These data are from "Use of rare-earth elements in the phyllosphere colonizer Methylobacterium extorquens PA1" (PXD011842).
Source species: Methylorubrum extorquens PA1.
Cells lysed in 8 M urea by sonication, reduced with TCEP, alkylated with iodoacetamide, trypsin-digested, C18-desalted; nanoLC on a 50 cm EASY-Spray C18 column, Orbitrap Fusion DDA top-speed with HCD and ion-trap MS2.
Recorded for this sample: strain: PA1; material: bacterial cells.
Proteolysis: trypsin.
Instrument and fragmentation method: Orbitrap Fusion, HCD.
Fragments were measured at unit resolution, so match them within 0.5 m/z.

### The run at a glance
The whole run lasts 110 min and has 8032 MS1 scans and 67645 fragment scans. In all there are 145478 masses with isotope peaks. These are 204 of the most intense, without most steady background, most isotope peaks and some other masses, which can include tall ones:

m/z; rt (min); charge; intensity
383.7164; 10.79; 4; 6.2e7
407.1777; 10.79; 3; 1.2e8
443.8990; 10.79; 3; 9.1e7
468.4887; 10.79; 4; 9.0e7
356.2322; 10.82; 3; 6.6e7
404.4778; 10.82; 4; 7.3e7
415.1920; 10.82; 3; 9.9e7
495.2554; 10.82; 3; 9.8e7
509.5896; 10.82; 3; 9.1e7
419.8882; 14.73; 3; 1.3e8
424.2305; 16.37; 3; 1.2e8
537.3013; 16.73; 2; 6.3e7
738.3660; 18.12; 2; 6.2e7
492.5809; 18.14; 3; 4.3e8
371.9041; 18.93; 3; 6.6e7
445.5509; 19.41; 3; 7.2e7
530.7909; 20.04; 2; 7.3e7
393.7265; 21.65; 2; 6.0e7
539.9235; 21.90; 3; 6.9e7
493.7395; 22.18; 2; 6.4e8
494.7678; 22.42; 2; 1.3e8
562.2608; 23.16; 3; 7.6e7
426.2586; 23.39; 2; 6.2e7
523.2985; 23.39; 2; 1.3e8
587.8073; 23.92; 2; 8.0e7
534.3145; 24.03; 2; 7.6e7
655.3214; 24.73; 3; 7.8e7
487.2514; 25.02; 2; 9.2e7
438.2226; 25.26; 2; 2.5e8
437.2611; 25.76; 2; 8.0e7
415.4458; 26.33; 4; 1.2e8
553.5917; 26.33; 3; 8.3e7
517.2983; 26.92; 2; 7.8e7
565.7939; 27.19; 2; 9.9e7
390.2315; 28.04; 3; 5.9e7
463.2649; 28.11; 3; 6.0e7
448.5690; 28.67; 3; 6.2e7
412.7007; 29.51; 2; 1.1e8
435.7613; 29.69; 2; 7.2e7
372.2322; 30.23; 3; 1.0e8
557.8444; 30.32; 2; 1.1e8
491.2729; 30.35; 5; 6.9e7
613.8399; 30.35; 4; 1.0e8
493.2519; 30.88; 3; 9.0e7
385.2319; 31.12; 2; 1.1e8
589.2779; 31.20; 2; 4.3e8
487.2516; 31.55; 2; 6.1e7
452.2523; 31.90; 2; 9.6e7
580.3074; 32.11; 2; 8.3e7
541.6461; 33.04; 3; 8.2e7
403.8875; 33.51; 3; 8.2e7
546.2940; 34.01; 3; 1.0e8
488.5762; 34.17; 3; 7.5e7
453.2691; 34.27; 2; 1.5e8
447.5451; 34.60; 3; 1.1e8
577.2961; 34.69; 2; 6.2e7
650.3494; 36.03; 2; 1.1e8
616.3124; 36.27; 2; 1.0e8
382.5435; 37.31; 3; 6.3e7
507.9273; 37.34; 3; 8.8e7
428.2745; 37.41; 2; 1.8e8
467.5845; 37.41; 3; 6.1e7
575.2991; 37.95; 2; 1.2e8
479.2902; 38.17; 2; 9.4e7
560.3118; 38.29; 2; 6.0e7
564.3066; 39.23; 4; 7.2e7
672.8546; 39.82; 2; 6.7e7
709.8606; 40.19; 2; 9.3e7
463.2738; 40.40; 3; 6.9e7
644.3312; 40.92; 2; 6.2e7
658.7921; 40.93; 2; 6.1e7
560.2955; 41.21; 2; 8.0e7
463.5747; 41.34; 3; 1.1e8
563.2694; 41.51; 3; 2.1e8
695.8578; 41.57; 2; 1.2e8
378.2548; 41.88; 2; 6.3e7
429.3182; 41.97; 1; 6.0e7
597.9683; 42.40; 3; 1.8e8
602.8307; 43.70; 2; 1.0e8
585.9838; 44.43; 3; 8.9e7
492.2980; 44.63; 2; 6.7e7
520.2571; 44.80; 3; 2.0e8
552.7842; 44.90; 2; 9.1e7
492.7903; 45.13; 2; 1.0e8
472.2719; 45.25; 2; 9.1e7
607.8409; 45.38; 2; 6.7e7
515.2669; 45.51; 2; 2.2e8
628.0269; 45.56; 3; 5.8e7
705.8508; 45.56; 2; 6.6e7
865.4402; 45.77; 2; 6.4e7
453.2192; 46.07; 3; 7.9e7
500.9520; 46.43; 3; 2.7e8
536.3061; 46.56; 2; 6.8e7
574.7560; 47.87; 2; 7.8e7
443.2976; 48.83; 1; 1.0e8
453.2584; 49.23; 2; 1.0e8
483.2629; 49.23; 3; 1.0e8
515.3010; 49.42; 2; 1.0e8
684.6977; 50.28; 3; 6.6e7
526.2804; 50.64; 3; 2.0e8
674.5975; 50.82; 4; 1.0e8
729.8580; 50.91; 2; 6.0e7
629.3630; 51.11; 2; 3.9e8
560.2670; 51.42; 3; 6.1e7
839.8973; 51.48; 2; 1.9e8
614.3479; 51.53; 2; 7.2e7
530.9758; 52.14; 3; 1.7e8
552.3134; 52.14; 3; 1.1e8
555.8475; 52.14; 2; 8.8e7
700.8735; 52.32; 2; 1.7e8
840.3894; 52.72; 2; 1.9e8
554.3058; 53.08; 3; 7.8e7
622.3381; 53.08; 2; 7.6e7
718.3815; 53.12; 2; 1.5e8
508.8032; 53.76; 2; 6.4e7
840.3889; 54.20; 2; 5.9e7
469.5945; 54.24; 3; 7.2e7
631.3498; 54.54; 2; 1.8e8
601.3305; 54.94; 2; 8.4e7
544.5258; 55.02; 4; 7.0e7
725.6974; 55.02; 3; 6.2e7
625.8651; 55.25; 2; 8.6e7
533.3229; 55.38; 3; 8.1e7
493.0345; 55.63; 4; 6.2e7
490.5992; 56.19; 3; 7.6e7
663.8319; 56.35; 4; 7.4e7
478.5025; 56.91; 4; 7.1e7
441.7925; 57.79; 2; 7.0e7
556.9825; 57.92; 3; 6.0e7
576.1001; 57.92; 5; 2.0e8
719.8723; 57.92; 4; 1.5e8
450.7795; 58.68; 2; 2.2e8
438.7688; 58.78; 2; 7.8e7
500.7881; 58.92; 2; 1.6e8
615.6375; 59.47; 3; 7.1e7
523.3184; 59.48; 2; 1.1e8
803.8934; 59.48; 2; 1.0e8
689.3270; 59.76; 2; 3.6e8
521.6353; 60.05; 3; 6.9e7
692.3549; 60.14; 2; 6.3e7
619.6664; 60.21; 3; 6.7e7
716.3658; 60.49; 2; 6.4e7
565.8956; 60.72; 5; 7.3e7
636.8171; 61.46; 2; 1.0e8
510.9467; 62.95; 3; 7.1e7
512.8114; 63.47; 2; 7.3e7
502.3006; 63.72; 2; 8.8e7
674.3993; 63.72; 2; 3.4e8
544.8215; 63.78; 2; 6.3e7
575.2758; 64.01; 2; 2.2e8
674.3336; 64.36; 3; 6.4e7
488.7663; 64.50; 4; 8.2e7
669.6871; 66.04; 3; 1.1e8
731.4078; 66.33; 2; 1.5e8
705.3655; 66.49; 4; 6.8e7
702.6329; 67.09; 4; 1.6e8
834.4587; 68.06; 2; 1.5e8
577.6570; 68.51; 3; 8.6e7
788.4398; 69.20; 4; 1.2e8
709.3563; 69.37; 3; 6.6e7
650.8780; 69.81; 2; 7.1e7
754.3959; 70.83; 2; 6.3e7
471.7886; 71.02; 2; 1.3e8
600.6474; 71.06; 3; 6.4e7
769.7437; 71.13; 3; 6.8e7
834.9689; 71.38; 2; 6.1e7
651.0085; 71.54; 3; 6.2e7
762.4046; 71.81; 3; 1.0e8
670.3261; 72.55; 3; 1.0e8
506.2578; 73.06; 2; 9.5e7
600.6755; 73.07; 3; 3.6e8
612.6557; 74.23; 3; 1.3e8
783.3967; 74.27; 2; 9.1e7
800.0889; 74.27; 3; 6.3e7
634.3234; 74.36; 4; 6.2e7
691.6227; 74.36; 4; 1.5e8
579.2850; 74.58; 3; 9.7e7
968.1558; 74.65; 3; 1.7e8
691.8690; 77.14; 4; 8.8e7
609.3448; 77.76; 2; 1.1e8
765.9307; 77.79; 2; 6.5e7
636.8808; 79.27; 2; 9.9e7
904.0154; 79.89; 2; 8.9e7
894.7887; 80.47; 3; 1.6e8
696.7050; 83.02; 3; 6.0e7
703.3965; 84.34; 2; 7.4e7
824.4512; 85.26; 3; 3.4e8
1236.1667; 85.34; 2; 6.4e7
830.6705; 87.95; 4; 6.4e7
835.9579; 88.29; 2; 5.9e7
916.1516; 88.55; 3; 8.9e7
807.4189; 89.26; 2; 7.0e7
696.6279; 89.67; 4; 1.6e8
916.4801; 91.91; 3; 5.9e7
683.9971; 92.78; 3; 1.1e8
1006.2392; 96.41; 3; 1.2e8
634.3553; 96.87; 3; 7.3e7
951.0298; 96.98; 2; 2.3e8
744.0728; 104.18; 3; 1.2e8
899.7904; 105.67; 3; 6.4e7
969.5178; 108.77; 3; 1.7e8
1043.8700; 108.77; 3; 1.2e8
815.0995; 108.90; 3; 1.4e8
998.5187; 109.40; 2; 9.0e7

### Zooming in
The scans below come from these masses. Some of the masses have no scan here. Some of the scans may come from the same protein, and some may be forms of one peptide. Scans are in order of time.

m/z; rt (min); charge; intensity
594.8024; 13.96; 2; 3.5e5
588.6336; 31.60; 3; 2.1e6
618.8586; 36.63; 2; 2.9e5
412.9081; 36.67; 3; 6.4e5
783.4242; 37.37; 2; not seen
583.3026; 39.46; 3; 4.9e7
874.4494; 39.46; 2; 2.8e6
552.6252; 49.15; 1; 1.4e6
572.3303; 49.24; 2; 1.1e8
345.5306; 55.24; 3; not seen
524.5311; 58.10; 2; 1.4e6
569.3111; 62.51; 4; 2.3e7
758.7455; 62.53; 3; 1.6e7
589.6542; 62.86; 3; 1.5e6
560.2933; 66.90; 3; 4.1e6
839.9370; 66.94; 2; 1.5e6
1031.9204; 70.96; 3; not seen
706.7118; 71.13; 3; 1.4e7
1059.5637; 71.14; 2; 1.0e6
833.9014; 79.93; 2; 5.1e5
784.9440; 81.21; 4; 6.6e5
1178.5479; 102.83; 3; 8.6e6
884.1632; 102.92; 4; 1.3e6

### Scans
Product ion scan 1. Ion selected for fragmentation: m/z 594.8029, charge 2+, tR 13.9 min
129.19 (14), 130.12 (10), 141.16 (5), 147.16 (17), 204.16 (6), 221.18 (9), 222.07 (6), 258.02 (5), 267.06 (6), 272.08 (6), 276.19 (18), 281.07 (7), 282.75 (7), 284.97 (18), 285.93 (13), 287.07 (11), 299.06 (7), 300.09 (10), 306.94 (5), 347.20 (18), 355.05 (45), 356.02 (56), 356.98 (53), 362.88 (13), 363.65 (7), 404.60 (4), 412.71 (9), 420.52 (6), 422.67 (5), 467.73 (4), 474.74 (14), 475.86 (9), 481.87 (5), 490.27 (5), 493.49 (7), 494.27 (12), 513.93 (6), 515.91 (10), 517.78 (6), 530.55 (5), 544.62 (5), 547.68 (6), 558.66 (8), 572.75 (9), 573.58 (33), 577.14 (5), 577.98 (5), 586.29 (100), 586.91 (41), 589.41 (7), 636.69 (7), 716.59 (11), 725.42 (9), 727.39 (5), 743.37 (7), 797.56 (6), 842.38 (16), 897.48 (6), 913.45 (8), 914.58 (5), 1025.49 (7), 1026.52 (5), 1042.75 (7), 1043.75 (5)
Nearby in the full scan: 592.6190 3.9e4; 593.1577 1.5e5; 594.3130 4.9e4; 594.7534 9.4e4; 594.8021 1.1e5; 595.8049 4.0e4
Sequences that fit: {"(carb)-RNEAQTVAEK": "low"}
From: Large ribosomal subunit protein bL9 (rplI, A9W8G1, Methylorubrum extorquens), if the peptide is right
Matched peaks: [(147.16, "y1"), (276.19, "y2"), (347.20, "y3"), (743.37, "b6"), (842.38, "b7"), (913.45, "b8"), (129.19, "y1-H2O"), (725.42, "b6-H2O"), (1025.49, "b9-NH3"), (586.29, "p-H2O++"), (914.58, "b8 M+1"), (1026.52, "b9-NH3 M+1")]

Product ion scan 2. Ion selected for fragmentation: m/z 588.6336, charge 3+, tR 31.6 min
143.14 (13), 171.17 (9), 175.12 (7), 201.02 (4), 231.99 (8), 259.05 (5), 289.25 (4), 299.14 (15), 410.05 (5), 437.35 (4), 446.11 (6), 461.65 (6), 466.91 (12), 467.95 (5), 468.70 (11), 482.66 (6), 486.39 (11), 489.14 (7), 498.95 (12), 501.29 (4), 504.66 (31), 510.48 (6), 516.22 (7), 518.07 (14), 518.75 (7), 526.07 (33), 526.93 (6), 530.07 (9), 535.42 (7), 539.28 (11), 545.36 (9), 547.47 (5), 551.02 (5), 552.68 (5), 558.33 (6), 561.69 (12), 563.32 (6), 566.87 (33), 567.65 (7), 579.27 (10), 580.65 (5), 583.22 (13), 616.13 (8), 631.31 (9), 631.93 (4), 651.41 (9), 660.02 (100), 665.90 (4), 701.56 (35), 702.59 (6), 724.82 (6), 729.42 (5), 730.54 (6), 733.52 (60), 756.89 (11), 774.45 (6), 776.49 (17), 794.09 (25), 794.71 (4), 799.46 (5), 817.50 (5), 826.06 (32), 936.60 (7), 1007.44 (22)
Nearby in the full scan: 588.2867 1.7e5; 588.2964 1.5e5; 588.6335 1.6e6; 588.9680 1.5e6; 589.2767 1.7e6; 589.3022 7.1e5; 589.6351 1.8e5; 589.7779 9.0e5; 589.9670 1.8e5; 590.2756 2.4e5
Sequences that fit: {"LGQM(ox)GETVNVRPGYAR": "very high"}
From: Large ribosomal subunit protein bL9 (rplI, A9W8G1, Methylorubrum extorquens)
Matched peaks: [(175.12, "y1"), (563.32, "y5"), (466.91, "y8++"), (566.87, "y10++"), (631.31, "y11++"), (660.02, "y12++"), (733.52, "y13++"), (826.06, "y15++"), (171.17, "b2"), (299.14, "b3"), (446.11, "b4"), (701.56, "y6-H2O"), (486.39, "b5-NH3"), (143.14, "a2"), (702.59, "y6-H2O M+1")]

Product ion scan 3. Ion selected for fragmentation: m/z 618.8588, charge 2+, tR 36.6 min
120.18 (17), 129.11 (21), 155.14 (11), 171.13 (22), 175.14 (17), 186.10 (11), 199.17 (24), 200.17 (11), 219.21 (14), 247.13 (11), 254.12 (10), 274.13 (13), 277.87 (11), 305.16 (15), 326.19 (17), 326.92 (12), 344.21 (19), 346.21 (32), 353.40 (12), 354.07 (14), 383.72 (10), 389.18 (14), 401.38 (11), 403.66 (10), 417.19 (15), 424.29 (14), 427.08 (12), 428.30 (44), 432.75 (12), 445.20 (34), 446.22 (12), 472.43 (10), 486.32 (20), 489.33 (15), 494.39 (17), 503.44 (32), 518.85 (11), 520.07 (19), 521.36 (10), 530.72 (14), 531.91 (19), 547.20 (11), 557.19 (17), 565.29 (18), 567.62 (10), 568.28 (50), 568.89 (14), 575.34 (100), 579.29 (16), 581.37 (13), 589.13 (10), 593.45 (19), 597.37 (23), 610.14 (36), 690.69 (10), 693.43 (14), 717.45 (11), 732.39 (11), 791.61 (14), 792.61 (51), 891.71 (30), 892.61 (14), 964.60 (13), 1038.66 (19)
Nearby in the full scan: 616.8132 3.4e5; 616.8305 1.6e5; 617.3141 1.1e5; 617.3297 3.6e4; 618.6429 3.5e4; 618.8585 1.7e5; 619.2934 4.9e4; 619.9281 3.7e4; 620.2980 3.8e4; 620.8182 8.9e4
Sequences that fit: {"TPFVVKHPVGVG": "very high"}
From: Glutathione-disulfide reductase (gorA, A0AAX3WLU1, Methylorubrum extorquens)
Matched peaks: [(175.14, "y2"), (428.30, "y5"), (565.29, "y6"), (693.43, "y7"), (792.61, "y8"), (891.71, "y9"), (1038.66, "y10"), (520.07, "y10++"), (568.28, "y11++"), (199.17, "b2"), (346.21, "b3"), (445.20, "b4"), (503.44, "b9++"), (171.13, "a2"), (610.14, "p-H2O++"), (120.18, "imm. F"), (446.22, "b4 M+1"), (892.61, "y9 M+1")]

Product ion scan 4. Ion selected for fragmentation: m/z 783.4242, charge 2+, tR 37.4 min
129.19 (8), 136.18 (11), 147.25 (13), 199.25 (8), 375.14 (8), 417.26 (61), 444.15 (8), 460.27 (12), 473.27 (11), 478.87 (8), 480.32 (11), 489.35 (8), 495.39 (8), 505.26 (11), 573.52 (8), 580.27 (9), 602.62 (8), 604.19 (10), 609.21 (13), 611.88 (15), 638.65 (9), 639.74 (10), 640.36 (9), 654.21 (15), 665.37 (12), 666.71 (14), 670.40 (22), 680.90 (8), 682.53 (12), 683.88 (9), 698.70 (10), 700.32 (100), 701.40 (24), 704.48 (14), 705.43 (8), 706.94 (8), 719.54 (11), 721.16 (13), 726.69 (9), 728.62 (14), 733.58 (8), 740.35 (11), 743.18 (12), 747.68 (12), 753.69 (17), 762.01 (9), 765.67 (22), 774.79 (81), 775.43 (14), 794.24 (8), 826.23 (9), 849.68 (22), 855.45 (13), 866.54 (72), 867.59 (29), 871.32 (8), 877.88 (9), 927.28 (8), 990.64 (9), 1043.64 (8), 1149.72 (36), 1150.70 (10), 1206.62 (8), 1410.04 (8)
Sequences that fit: {"RPALIVTDPADGGQR": "high"}
From: XdhC family protein (KEC54_06035, A0AAX3WID5, Methylorubrum extorquens)
Matched peaks: [(417.26, "y4"), (700.32, "y7"), (866.54, "b8"), (1149.72, "b11"), (1206.62, "b12"), (733.58, "b7-H2O"), (129.19, "a1"), (774.79, "p-H2O++"), (701.40, "y7 M+1"), (867.59, "b8 M+1"), (1150.70, "b11 M+1")]

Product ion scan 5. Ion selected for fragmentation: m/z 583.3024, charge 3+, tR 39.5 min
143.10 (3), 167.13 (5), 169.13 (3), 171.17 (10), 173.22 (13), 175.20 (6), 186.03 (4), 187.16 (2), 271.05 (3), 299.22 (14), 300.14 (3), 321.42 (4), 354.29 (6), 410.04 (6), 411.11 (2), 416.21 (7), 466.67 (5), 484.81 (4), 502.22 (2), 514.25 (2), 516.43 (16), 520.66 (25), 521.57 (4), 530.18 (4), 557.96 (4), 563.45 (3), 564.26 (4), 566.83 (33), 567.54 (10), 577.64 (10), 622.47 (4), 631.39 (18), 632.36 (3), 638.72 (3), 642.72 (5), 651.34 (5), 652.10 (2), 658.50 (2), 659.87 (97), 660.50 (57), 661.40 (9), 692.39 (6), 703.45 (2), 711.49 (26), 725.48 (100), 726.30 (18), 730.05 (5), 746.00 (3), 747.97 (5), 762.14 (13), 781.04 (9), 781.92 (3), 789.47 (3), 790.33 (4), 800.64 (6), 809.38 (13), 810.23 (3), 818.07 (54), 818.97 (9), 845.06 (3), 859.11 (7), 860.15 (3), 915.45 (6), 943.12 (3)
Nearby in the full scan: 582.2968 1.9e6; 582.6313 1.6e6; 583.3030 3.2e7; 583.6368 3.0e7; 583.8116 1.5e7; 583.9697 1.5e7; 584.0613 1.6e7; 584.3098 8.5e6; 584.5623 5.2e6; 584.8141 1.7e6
Against scan 2, the neutral mass is about 15.99 Da lighter. Shared peaks include scan 2's b2, b3, y1, y5, y10++, y11++ and y12++. Shifted by that mass, divided by the ion's charge: that scan's y13++ to 725.48, y15++ to 818.07.
Sequences that fit: {"LGQMGETVNVRPGYAR": "very high"}
From: Large ribosomal subunit protein bL9 (rplI, A9W8G1, Methylorubrum extorquens)
Matched peaks: [(175.20, "y1"), (563.45, "y5"), (516.43, "y9++"), (566.83, "y10++"), (631.39, "y11++"), (659.87, "y12++"), (725.48, "y13++"), (789.47, "y14++"), (818.07, "y15++"), (171.17, "b2"), (299.22, "b3"), (143.10, "a2"), (809.38, "y15-H2O++ or y15-NH3++"), (577.64, "p-H2O+++")]

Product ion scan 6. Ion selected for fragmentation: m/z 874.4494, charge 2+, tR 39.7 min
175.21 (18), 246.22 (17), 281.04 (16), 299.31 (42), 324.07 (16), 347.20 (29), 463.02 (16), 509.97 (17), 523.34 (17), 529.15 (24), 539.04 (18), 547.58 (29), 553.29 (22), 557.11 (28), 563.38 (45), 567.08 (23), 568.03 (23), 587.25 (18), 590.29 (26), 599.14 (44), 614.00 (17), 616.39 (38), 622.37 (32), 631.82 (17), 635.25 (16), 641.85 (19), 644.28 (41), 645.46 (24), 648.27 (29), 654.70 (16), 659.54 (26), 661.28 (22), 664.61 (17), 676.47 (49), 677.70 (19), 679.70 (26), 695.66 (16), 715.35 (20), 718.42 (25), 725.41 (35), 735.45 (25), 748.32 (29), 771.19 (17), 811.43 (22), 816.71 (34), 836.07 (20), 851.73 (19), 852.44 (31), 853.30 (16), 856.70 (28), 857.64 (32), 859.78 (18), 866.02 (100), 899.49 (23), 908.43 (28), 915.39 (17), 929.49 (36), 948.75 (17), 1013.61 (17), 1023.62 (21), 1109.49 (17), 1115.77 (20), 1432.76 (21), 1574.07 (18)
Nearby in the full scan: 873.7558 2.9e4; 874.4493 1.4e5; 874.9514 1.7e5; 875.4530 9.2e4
Same neutral mass as scan 5, in a different charge state and at about the same time. Recurring here: scan 5's b3, y1, y5, y10++ and y13++.
Sequences that fit: {"LGQMGETVNVRPGYAR": "very high"}
From: Large ribosomal subunit protein bL9 (rplI, A9W8G1, Methylorubrum extorquens)
Matched peaks: [(175.21, "y1"), (246.22, "y2"), (563.38, "y5"), (567.08, "y10++"), (725.41, "y13++"), (299.31, "b3"), (616.39, "b6"), (816.71, "b8"), (1574.07, "b15"), (1115.77, "y10-NH3"), (1432.76, "y13-NH3")]

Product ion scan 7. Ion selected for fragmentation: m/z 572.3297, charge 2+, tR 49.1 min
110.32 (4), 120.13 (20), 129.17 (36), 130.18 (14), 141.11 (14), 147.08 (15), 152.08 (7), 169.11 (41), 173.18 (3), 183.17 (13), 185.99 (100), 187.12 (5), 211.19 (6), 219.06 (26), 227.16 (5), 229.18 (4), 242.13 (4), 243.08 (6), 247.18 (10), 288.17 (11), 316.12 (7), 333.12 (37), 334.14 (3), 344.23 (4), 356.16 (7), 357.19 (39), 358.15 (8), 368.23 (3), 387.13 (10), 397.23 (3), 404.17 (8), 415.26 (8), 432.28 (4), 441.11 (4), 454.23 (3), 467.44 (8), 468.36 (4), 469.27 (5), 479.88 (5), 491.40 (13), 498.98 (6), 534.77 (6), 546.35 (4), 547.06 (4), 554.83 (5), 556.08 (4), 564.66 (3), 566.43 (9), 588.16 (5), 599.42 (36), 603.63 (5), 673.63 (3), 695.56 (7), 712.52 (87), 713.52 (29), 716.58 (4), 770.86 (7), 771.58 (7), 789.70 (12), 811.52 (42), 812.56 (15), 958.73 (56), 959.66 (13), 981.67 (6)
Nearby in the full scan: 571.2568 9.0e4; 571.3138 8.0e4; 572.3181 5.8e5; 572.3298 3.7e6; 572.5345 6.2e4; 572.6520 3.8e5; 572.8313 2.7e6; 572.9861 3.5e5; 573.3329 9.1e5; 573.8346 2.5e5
Sequences that fit: {"GQFVLNQPIK": "very high"}
From: Large ribosomal subunit protein bL9 (rplI, A9W8G1, Methylorubrum extorquens)
Matched peaks: [(147.08, "y1"), (357.19, "y3"), (599.42, "y5"), (712.52, "y6"), (811.52, "y7"), (958.73, "y8"), (479.88, "y8++"), (185.99, "b2"), (333.12, "b3"), (432.28, "b4"), (129.17, "y1-H2O"), (242.13, "y2-H2O"), (243.08, "y2-NH3"), (169.11, "b2-NH3"), (316.12, "b3-NH3"), (415.26, "b4-NH3"), (404.17, "a4"), (120.13, "imm. F"), (358.15, "y3 M+1"), (713.52, "y6 M+1"), (812.56, "y7 M+1"), (959.66, "y8 M+1")]

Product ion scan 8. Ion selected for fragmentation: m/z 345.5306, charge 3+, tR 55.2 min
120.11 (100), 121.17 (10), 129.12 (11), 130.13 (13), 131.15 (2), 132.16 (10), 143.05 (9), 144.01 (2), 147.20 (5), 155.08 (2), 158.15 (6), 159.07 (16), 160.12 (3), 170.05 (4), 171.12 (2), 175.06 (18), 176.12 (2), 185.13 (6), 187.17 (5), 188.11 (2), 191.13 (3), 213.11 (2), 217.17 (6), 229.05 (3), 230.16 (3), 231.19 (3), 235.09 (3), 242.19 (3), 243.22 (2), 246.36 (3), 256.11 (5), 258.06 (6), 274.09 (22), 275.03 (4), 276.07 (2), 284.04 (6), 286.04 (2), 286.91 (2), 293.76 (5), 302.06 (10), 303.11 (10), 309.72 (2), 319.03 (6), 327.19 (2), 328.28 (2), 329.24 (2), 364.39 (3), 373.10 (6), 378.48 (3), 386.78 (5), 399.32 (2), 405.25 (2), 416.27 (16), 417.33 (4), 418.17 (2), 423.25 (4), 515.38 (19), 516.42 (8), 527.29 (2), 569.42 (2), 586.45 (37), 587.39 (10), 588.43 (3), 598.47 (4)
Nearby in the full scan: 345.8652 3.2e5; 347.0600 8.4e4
Sequences that fit: {"FDWAVLKR": "high"}
From: Glutathione-disulfide reductase (gorA, A0AAX3WLU1, Methylorubrum extorquens)
Matched peaks: [(175.06, "y1"), (416.27, "y3"), (515.38, "y4"), (586.45, "y5"), (132.16, "b2++"), (235.09, "a2"), (120.11, "imm. F"), (159.07, "imm. W"), (417.33, "y3 M+1"), (516.42, "y4 M+1"), (587.39, "y5 M+1")]

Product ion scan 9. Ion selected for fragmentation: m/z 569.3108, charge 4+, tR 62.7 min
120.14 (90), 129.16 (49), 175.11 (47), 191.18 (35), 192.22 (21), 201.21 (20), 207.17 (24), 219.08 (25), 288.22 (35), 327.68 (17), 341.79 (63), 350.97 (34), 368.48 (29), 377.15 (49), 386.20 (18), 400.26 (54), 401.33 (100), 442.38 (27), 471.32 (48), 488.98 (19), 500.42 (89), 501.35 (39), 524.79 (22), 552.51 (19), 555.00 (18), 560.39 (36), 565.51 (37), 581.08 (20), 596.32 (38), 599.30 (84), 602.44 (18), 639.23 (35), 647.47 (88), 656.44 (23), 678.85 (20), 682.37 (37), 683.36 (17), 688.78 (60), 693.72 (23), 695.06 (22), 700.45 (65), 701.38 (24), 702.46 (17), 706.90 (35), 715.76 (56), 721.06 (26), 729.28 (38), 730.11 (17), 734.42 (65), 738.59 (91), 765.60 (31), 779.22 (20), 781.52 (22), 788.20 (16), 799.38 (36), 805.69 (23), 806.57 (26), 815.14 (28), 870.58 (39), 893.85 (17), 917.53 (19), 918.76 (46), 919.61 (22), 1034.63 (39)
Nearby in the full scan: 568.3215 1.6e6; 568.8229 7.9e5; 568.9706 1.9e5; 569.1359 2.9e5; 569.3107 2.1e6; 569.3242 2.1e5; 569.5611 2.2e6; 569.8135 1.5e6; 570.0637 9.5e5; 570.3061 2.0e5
Sequences that fit: {"RNEAQTVAEKLDGQSFVLIR": "very high"}
From: Large ribosomal subunit protein bL9 (rplI, A9W8G1, Methylorubrum extorquens)
Matched peaks: [(175.11, "y1"), (288.22, "y2"), (401.33, "y3"), (500.42, "y4"), (647.47, "y5"), (734.42, "y6"), (919.61, "y8"), (1034.63, "y9"), (738.59, "y13++"), (788.20, "y14++"), (602.44, "y16+++"), (400.26, "b3"), (471.32, "b4"), (599.30, "b5"), (700.45, "b6"), (350.97, "b6++"), (799.38, "b7"), (870.58, "b8"), (678.85, "b12++"), (779.22, "y14-H2O++"), (682.37, "b6-H2O"), (781.52, "b7-H2O"), (805.69, "b15-H2O++"), (129.16, "a1"), (706.90, "b13++ or y19+++"), (120.14, "imm. F"), (501.35, "y4 M+1"), (701.38, "b6 M+1")]

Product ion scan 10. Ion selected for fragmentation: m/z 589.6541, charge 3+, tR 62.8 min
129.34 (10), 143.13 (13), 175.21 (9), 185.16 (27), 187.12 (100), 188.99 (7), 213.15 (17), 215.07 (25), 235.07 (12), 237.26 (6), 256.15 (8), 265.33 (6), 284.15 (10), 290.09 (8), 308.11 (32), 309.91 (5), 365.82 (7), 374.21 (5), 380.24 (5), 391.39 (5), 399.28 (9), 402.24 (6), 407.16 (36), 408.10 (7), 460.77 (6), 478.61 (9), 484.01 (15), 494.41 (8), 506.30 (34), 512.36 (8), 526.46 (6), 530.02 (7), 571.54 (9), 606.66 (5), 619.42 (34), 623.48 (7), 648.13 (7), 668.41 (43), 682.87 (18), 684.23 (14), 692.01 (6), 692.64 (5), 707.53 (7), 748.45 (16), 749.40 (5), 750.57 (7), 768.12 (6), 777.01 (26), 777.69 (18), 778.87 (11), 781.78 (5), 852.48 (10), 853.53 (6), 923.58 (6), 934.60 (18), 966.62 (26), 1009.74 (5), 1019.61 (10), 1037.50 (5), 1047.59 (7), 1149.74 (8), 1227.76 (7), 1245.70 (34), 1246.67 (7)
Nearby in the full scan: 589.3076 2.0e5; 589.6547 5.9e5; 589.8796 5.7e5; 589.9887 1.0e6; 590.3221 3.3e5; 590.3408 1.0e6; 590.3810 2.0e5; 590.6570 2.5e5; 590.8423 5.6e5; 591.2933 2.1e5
Sequences that fit: {"TIAVHPTLGEELVTMR": "very high"}
From: Glutathione-disulfide reductase (gorA, A0AAX3WLU1, Methylorubrum extorquens)
Matched peaks: [(175.21, "y1"), (407.16, "y3"), (506.30, "y4"), (748.45, "y6"), (934.60, "y8"), (1047.59, "y9"), (1245.70, "y11"), (623.48, "y11++"), (692.01, "y12++"), (777.01, "y14++"), (215.07, "b2"), (1019.61, "b10"), (1227.76, "y11-H2O"), (682.87, "y12-H2O++"), (768.12, "y14-H2O++"), (187.12, "a2"), (619.42, "y5 or b6"), (408.10, "y3 M+1"), (749.40, "y6 M+1"), (1246.67, "y11 M+1")]

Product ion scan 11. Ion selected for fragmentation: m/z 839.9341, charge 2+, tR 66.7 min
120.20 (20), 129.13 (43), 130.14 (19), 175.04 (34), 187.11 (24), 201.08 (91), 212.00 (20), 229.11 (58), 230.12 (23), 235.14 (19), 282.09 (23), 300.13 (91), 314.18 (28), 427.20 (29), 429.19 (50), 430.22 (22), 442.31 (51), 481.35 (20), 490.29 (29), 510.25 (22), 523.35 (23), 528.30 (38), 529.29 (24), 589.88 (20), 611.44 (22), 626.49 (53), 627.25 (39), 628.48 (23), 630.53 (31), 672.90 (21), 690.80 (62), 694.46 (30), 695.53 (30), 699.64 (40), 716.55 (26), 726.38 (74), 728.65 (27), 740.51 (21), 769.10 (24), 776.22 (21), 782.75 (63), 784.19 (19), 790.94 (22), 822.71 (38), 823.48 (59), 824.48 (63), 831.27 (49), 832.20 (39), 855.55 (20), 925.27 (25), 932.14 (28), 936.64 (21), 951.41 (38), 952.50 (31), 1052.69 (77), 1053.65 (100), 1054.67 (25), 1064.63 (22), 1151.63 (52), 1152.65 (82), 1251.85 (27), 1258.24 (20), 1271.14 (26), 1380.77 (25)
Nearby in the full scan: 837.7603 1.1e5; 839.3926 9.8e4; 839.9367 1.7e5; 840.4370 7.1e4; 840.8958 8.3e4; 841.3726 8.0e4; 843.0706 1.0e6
Sequences that fit: {"DLAEVVTKEGFSVER": "very high"}
From: Large ribosomal subunit protein bL9 (rplI, A9W8G1, Methylorubrum extorquens)
Matched peaks: [(175.04, "y1"), (490.29, "y4"), (694.46, "y6"), (823.48, "y7"), (951.41, "y8"), (1052.69, "y9"), (1151.63, "y10"), (690.80, "y12++"), (726.38, "y13++"), (782.75, "y14++"), (229.11, "b2"), (300.13, "b3"), (429.19, "b4"), (528.30, "b5"), (282.09, "b3-H2O"), (510.25, "b5-H2O"), (201.08, "a2"), (831.27, "p-H2O++"), (120.20, "imm. F")]

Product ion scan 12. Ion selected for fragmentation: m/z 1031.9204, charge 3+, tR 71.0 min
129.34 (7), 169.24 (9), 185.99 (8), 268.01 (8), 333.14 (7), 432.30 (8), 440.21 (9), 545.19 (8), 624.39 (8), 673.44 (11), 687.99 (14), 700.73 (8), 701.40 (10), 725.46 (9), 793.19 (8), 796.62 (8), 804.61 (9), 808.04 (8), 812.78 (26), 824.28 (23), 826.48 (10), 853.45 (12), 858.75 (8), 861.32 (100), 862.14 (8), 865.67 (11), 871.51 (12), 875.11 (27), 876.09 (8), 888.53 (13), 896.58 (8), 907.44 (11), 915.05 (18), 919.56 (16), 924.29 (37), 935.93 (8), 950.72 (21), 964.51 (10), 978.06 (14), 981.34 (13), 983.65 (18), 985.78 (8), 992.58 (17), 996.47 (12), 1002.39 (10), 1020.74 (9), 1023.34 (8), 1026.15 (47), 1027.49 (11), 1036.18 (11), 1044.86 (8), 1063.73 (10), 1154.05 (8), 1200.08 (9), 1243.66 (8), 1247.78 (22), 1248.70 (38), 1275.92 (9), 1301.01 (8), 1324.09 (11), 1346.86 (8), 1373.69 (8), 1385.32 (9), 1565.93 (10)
Relative to scan 7, the neutral mass is about 1950.09 Da heavier. Shared peaks include that scan's b2, b3 and b4.
Sequences that fit: {"GQFVLNQPIKTLGLHTVPVTLHPEVEVK": "high"}
From: Large ribosomal subunit protein bL9 (rplI, A9W8G1, Methylorubrum extorquens)
Matched peaks: [(950.72, "y8"), (1247.78, "y11"), (624.39, "y11++"), (1346.86, "y12"), (793.19, "y14++"), (1154.05, "y21++"), (812.78, "y22+++"), (888.53, "y24+++"), (185.99, "b2"), (333.14, "b3"), (432.30, "b4"), (545.19, "b5"), (824.28, "b15++"), (924.29, "b17++"), (907.44, "b25+++"), (865.67, "b16-H2O++"), (915.05, "b17-H2O++"), (1063.73, "b20-H2O++"), (1026.15, "p-H2O+++")]

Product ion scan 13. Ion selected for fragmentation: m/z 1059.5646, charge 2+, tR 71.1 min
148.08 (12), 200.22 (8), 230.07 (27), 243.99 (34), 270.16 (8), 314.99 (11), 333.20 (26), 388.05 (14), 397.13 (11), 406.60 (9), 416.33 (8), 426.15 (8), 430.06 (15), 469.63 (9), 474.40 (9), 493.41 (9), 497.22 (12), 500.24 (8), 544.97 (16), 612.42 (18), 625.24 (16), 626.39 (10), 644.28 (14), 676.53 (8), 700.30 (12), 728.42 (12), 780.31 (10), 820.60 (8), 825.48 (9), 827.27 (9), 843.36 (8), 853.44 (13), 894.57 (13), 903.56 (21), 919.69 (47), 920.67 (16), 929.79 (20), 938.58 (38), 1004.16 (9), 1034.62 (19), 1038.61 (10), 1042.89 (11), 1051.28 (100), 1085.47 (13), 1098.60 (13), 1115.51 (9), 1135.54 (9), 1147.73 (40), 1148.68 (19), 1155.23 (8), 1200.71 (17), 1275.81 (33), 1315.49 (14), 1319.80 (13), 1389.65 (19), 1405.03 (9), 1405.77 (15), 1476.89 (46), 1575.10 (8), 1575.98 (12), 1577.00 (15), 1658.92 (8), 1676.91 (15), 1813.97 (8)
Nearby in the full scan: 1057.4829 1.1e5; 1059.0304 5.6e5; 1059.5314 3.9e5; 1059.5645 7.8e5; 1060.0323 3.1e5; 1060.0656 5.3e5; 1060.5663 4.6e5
Against scan 9, the neutral mass is about 156.10 Da lighter. Recurring here: scan 9's y8 and y9. Moved by the same mass: scan 9's b3 to 243.99 (b2 here).
Sequences that fit: {"NEAQTVAEKLDGQSFVLIR": "very high"}
From: Large ribosomal subunit protein bL9 (rplI, A9W8G1, Methylorubrum extorquens)
Matched peaks: [(919.69, "y8"), (1034.62, "y9"), (1147.73, "y10"), (1275.81, "y11"), (1575.10, "y14"), (243.99, "b2"), (843.36, "b8"), (270.16, "y2-H2O"), (1658.92, "y15-NH3"), (426.15, "b4-NH3"), (825.48, "b8-H2O"), (1813.97, "b17-NH3"), (920.67, "y8 M+1"), (1148.68, "y10 M+1")]

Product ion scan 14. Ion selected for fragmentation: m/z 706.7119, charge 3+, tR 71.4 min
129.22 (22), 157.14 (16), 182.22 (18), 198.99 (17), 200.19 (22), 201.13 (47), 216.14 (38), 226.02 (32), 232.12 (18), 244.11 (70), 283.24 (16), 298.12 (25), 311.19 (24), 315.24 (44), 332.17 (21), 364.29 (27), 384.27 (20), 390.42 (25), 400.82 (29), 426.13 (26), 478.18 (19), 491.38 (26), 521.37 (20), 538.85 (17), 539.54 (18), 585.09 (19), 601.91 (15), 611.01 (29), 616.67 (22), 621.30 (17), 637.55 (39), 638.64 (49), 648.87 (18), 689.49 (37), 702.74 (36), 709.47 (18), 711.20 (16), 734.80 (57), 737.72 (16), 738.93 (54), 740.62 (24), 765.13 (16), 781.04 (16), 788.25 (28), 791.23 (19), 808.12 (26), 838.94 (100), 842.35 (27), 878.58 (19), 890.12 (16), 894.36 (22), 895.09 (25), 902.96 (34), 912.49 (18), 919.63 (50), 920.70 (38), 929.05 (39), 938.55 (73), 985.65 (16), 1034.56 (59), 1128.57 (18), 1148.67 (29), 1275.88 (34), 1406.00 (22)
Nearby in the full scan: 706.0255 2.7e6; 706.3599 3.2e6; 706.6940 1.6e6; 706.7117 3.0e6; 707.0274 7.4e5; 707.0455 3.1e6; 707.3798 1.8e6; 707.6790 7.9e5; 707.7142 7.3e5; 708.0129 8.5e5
Same neutral mass as scan 13, in a different charge state and at about the same time. The peaks in common include scan 13's b2, y8, y9 and y11.
Sequences that fit: {"NEAQTVAEKLDGQSFVLIR": "very high"}
From: Large ribosomal subunit protein bL9 (rplI, A9W8G1, Methylorubrum extorquens)
Matched peaks: [(201.13, "y3++"), (734.80, "y6"), (919.63, "y8"), (1034.56, "y9"), (1275.88, "y11"), (638.64, "y11++"), (702.74, "y12++"), (788.25, "y14++"), (838.94, "y15++"), (902.96, "y16++"), (244.11, "b2"), (315.24, "b3"), (157.14, "y1-H2O"), (384.27, "y3-NH3"), (298.12, "b3-NH3"), (216.14, "a2"), (426.13, "y11+++ or b4-NH3"), (920.70, "y8 M+1")]

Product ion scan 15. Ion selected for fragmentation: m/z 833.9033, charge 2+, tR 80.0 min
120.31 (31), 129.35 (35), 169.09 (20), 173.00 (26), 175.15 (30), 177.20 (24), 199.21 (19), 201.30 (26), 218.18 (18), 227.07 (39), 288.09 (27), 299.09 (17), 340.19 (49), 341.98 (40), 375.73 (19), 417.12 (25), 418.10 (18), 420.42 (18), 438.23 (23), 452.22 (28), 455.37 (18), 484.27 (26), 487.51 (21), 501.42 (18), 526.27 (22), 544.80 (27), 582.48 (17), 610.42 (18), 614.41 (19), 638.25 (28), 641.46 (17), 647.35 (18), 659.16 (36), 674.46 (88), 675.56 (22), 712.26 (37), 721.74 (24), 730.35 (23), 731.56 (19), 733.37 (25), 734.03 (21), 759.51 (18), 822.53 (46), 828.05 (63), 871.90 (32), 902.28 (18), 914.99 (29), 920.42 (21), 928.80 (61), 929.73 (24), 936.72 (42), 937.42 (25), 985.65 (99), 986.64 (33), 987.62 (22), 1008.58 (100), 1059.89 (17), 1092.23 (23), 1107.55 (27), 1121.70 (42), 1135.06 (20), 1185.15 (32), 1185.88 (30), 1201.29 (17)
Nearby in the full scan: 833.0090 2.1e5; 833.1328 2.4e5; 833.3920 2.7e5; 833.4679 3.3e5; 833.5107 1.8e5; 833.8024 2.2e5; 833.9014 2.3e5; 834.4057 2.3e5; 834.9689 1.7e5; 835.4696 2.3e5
Sequences that fit: {"GFDPEIADALGEAYAK": "very high"}
From: Glutathione-disulfide reductase (gorA, A0AAX3WLU1, Methylorubrum extorquens)
Matched peaks: [(218.18, "y2"), (452.22, "y4"), (638.25, "y6"), (822.53, "y8"), (937.42, "y9"), (1008.58, "y10"), (1121.70, "y11"), (674.46, "y13++"), (417.12, "b4"), (659.16, "b6"), (730.35, "b7"), (733.37, "y7-H2O"), (920.42, "y9-NH3"), (641.46, "b6-H2O"), (712.26, "b7-H2O"), (177.20, "a2"), (120.31, "imm. F")]

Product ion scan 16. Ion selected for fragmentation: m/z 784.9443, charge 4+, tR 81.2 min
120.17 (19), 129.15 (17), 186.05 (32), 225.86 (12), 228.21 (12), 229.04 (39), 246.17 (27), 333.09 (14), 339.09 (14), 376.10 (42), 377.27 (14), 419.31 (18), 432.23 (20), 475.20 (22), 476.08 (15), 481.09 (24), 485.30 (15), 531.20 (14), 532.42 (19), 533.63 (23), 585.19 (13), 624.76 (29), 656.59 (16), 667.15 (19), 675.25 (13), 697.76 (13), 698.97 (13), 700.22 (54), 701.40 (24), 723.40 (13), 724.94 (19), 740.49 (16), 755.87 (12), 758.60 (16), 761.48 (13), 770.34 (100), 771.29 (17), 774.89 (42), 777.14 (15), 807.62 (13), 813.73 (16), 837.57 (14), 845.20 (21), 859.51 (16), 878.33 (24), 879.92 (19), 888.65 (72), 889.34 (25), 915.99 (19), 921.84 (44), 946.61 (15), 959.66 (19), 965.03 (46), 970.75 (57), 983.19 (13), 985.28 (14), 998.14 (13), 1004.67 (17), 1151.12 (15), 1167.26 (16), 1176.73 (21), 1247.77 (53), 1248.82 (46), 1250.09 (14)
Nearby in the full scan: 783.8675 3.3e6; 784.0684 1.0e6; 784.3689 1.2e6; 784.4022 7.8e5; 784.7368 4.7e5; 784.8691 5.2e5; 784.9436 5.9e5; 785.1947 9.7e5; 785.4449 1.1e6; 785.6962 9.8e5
Relative to scan 12, the neutral mass is about 43.01 Da heavier. The peaks in common include that scan's y11. Shifted by that mass: scan 12's b2 to 229.04, b3 to 376.10, b4 to 475.20.
Sequences that fit: {"(carb)-GQFVLNQPIKTLGLHTVPVTLHPEVEVK": "moderate"}
From: Large ribosomal subunit protein bL9 (rplI, A9W8G1, Methylorubrum extorquens), if the peptide is right
Matched peaks: [(246.17, "y2"), (700.22, "y6"), (419.31, "y7++"), (1247.77, "y11"), (229.04, "b2"), (376.10, "b3"), (475.20, "b4"), (777.14, "b14++"), (1151.12, "b21++"), (888.65, "b24+++"), (985.28, "y18++ or b18-H2O++"), (120.17, "imm. F"), (377.27, "b3 M+1"), (701.40, "y6 M+1"), (1248.82, "y11 M+1")]

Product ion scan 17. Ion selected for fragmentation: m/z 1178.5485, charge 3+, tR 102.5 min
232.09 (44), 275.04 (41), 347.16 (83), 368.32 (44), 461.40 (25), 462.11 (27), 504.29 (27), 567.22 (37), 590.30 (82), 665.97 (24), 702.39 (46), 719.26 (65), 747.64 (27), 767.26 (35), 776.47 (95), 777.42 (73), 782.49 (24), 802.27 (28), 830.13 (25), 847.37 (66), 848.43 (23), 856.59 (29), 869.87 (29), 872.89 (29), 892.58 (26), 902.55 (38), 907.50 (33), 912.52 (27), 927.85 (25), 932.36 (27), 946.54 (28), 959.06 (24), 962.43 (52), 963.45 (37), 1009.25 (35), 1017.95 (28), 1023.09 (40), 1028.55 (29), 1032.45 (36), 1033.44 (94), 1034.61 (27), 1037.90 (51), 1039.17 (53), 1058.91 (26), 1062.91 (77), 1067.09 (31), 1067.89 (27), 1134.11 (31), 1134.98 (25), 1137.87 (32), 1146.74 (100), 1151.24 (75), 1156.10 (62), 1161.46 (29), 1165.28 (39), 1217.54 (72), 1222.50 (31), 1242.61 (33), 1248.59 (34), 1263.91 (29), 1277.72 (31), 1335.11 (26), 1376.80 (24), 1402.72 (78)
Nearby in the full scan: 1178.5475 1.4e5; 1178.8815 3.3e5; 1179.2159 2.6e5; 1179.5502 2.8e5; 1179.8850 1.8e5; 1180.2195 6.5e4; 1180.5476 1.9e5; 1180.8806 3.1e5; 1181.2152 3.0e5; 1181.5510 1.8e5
Sequences that fit: {"GESVTEREQFNLDDLGLEVGQALADAGEGADDRG": "high"}
From: Large ribosomal subunit protein bL9 (rplI, A9W8G1, Methylorubrum extorquens)
Matched peaks: [(232.09, "y2"), (347.16, "y3"), (462.11, "y4"), (590.30, "y6"), (719.26, "y7"), (776.47, "y8"), (847.37, "y9"), (962.43, "y10"), (1033.44, "y11"), (1217.54, "y13"), (1402.72, "y15"), (872.89, "y18++"), (1335.11, "b25-H2O++"), (1277.72, "b11 or b24-H2O++"), (848.43, "y9 M+1"), (963.45, "y10 M+1"), (1034.61, "y11 M+1")]

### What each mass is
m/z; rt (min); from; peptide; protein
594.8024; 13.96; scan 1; (carb)-RNEAQTVAEK (only a guess); rplI, if the peptide is right
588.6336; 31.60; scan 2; LGQM(ox)GETVNVRPGYAR; rplI
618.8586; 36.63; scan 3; TPFVVKHPVGVG; gorA
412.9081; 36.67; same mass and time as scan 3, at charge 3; TPFVVKHPVGVG; gorA
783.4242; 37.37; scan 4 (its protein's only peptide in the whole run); RPALIVTDPADGGQR; XdhC family protein (A0AAX3WID5) (rests on one peptide)
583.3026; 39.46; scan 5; LGQMGETVNVRPGYAR; rplI
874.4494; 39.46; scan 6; LGQMGETVNVRPGYAR; rplI
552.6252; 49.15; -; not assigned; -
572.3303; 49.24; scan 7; GQFVLNQPIK; rplI
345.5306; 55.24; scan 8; FDWAVLKR; gorA
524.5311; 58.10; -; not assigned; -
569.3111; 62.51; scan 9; RNEAQTVAEKLDGQSFVLIR; rplI
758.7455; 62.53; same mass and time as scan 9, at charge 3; RNEAQTVAEKLDGQSFVLIR; rplI
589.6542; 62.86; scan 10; TIAVHPTLGEELVTMR; gorA
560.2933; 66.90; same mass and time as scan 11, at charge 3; DLAEVVTKEGFSVER; rplI
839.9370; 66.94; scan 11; DLAEVVTKEGFSVER; rplI
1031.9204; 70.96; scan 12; GQFVLNQPIKTLGLHTVPVTLHPEVEVK; rplI
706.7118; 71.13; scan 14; NEAQTVAEKLDGQSFVLIR; rplI
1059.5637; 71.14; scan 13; NEAQTVAEKLDGQSFVLIR; rplI
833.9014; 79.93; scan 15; GFDPEIADALGEAYAK; gorA
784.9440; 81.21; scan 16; (carb)-GQFVLNQPIKTLGLHTVPVTLHPEVEVK (uncertain); rplI, if the peptide is right
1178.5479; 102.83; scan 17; GESVTEREQFNLDDLGLEVGQALADAGEGADDRG; rplI
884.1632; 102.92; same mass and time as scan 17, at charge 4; GESVTEREQFNLDDLGLEVGQALADAGEGADDRG; rplI

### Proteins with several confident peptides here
- Scans 2, 5, 6, 7, 9, 11, 12, 13, 14 and 17: 7 peptides of Large ribosomal subunit protein bL9 (rplI, A9W8G1, Methylorubrum extorquens). These scans cover residues 12-27, 62-81, 97-139 and 157-190 of its 190 residues. Scans 1 and 16 may belong here too.
- Scans 3, 8, 10 and 15: 4 peptides of Glutathione-disulfide reductase (gorA, A0AAX3WLU1, Methylorubrum extorquens). These scans cover residues 85-92, 214-229 and 439-466 of its 466 residues.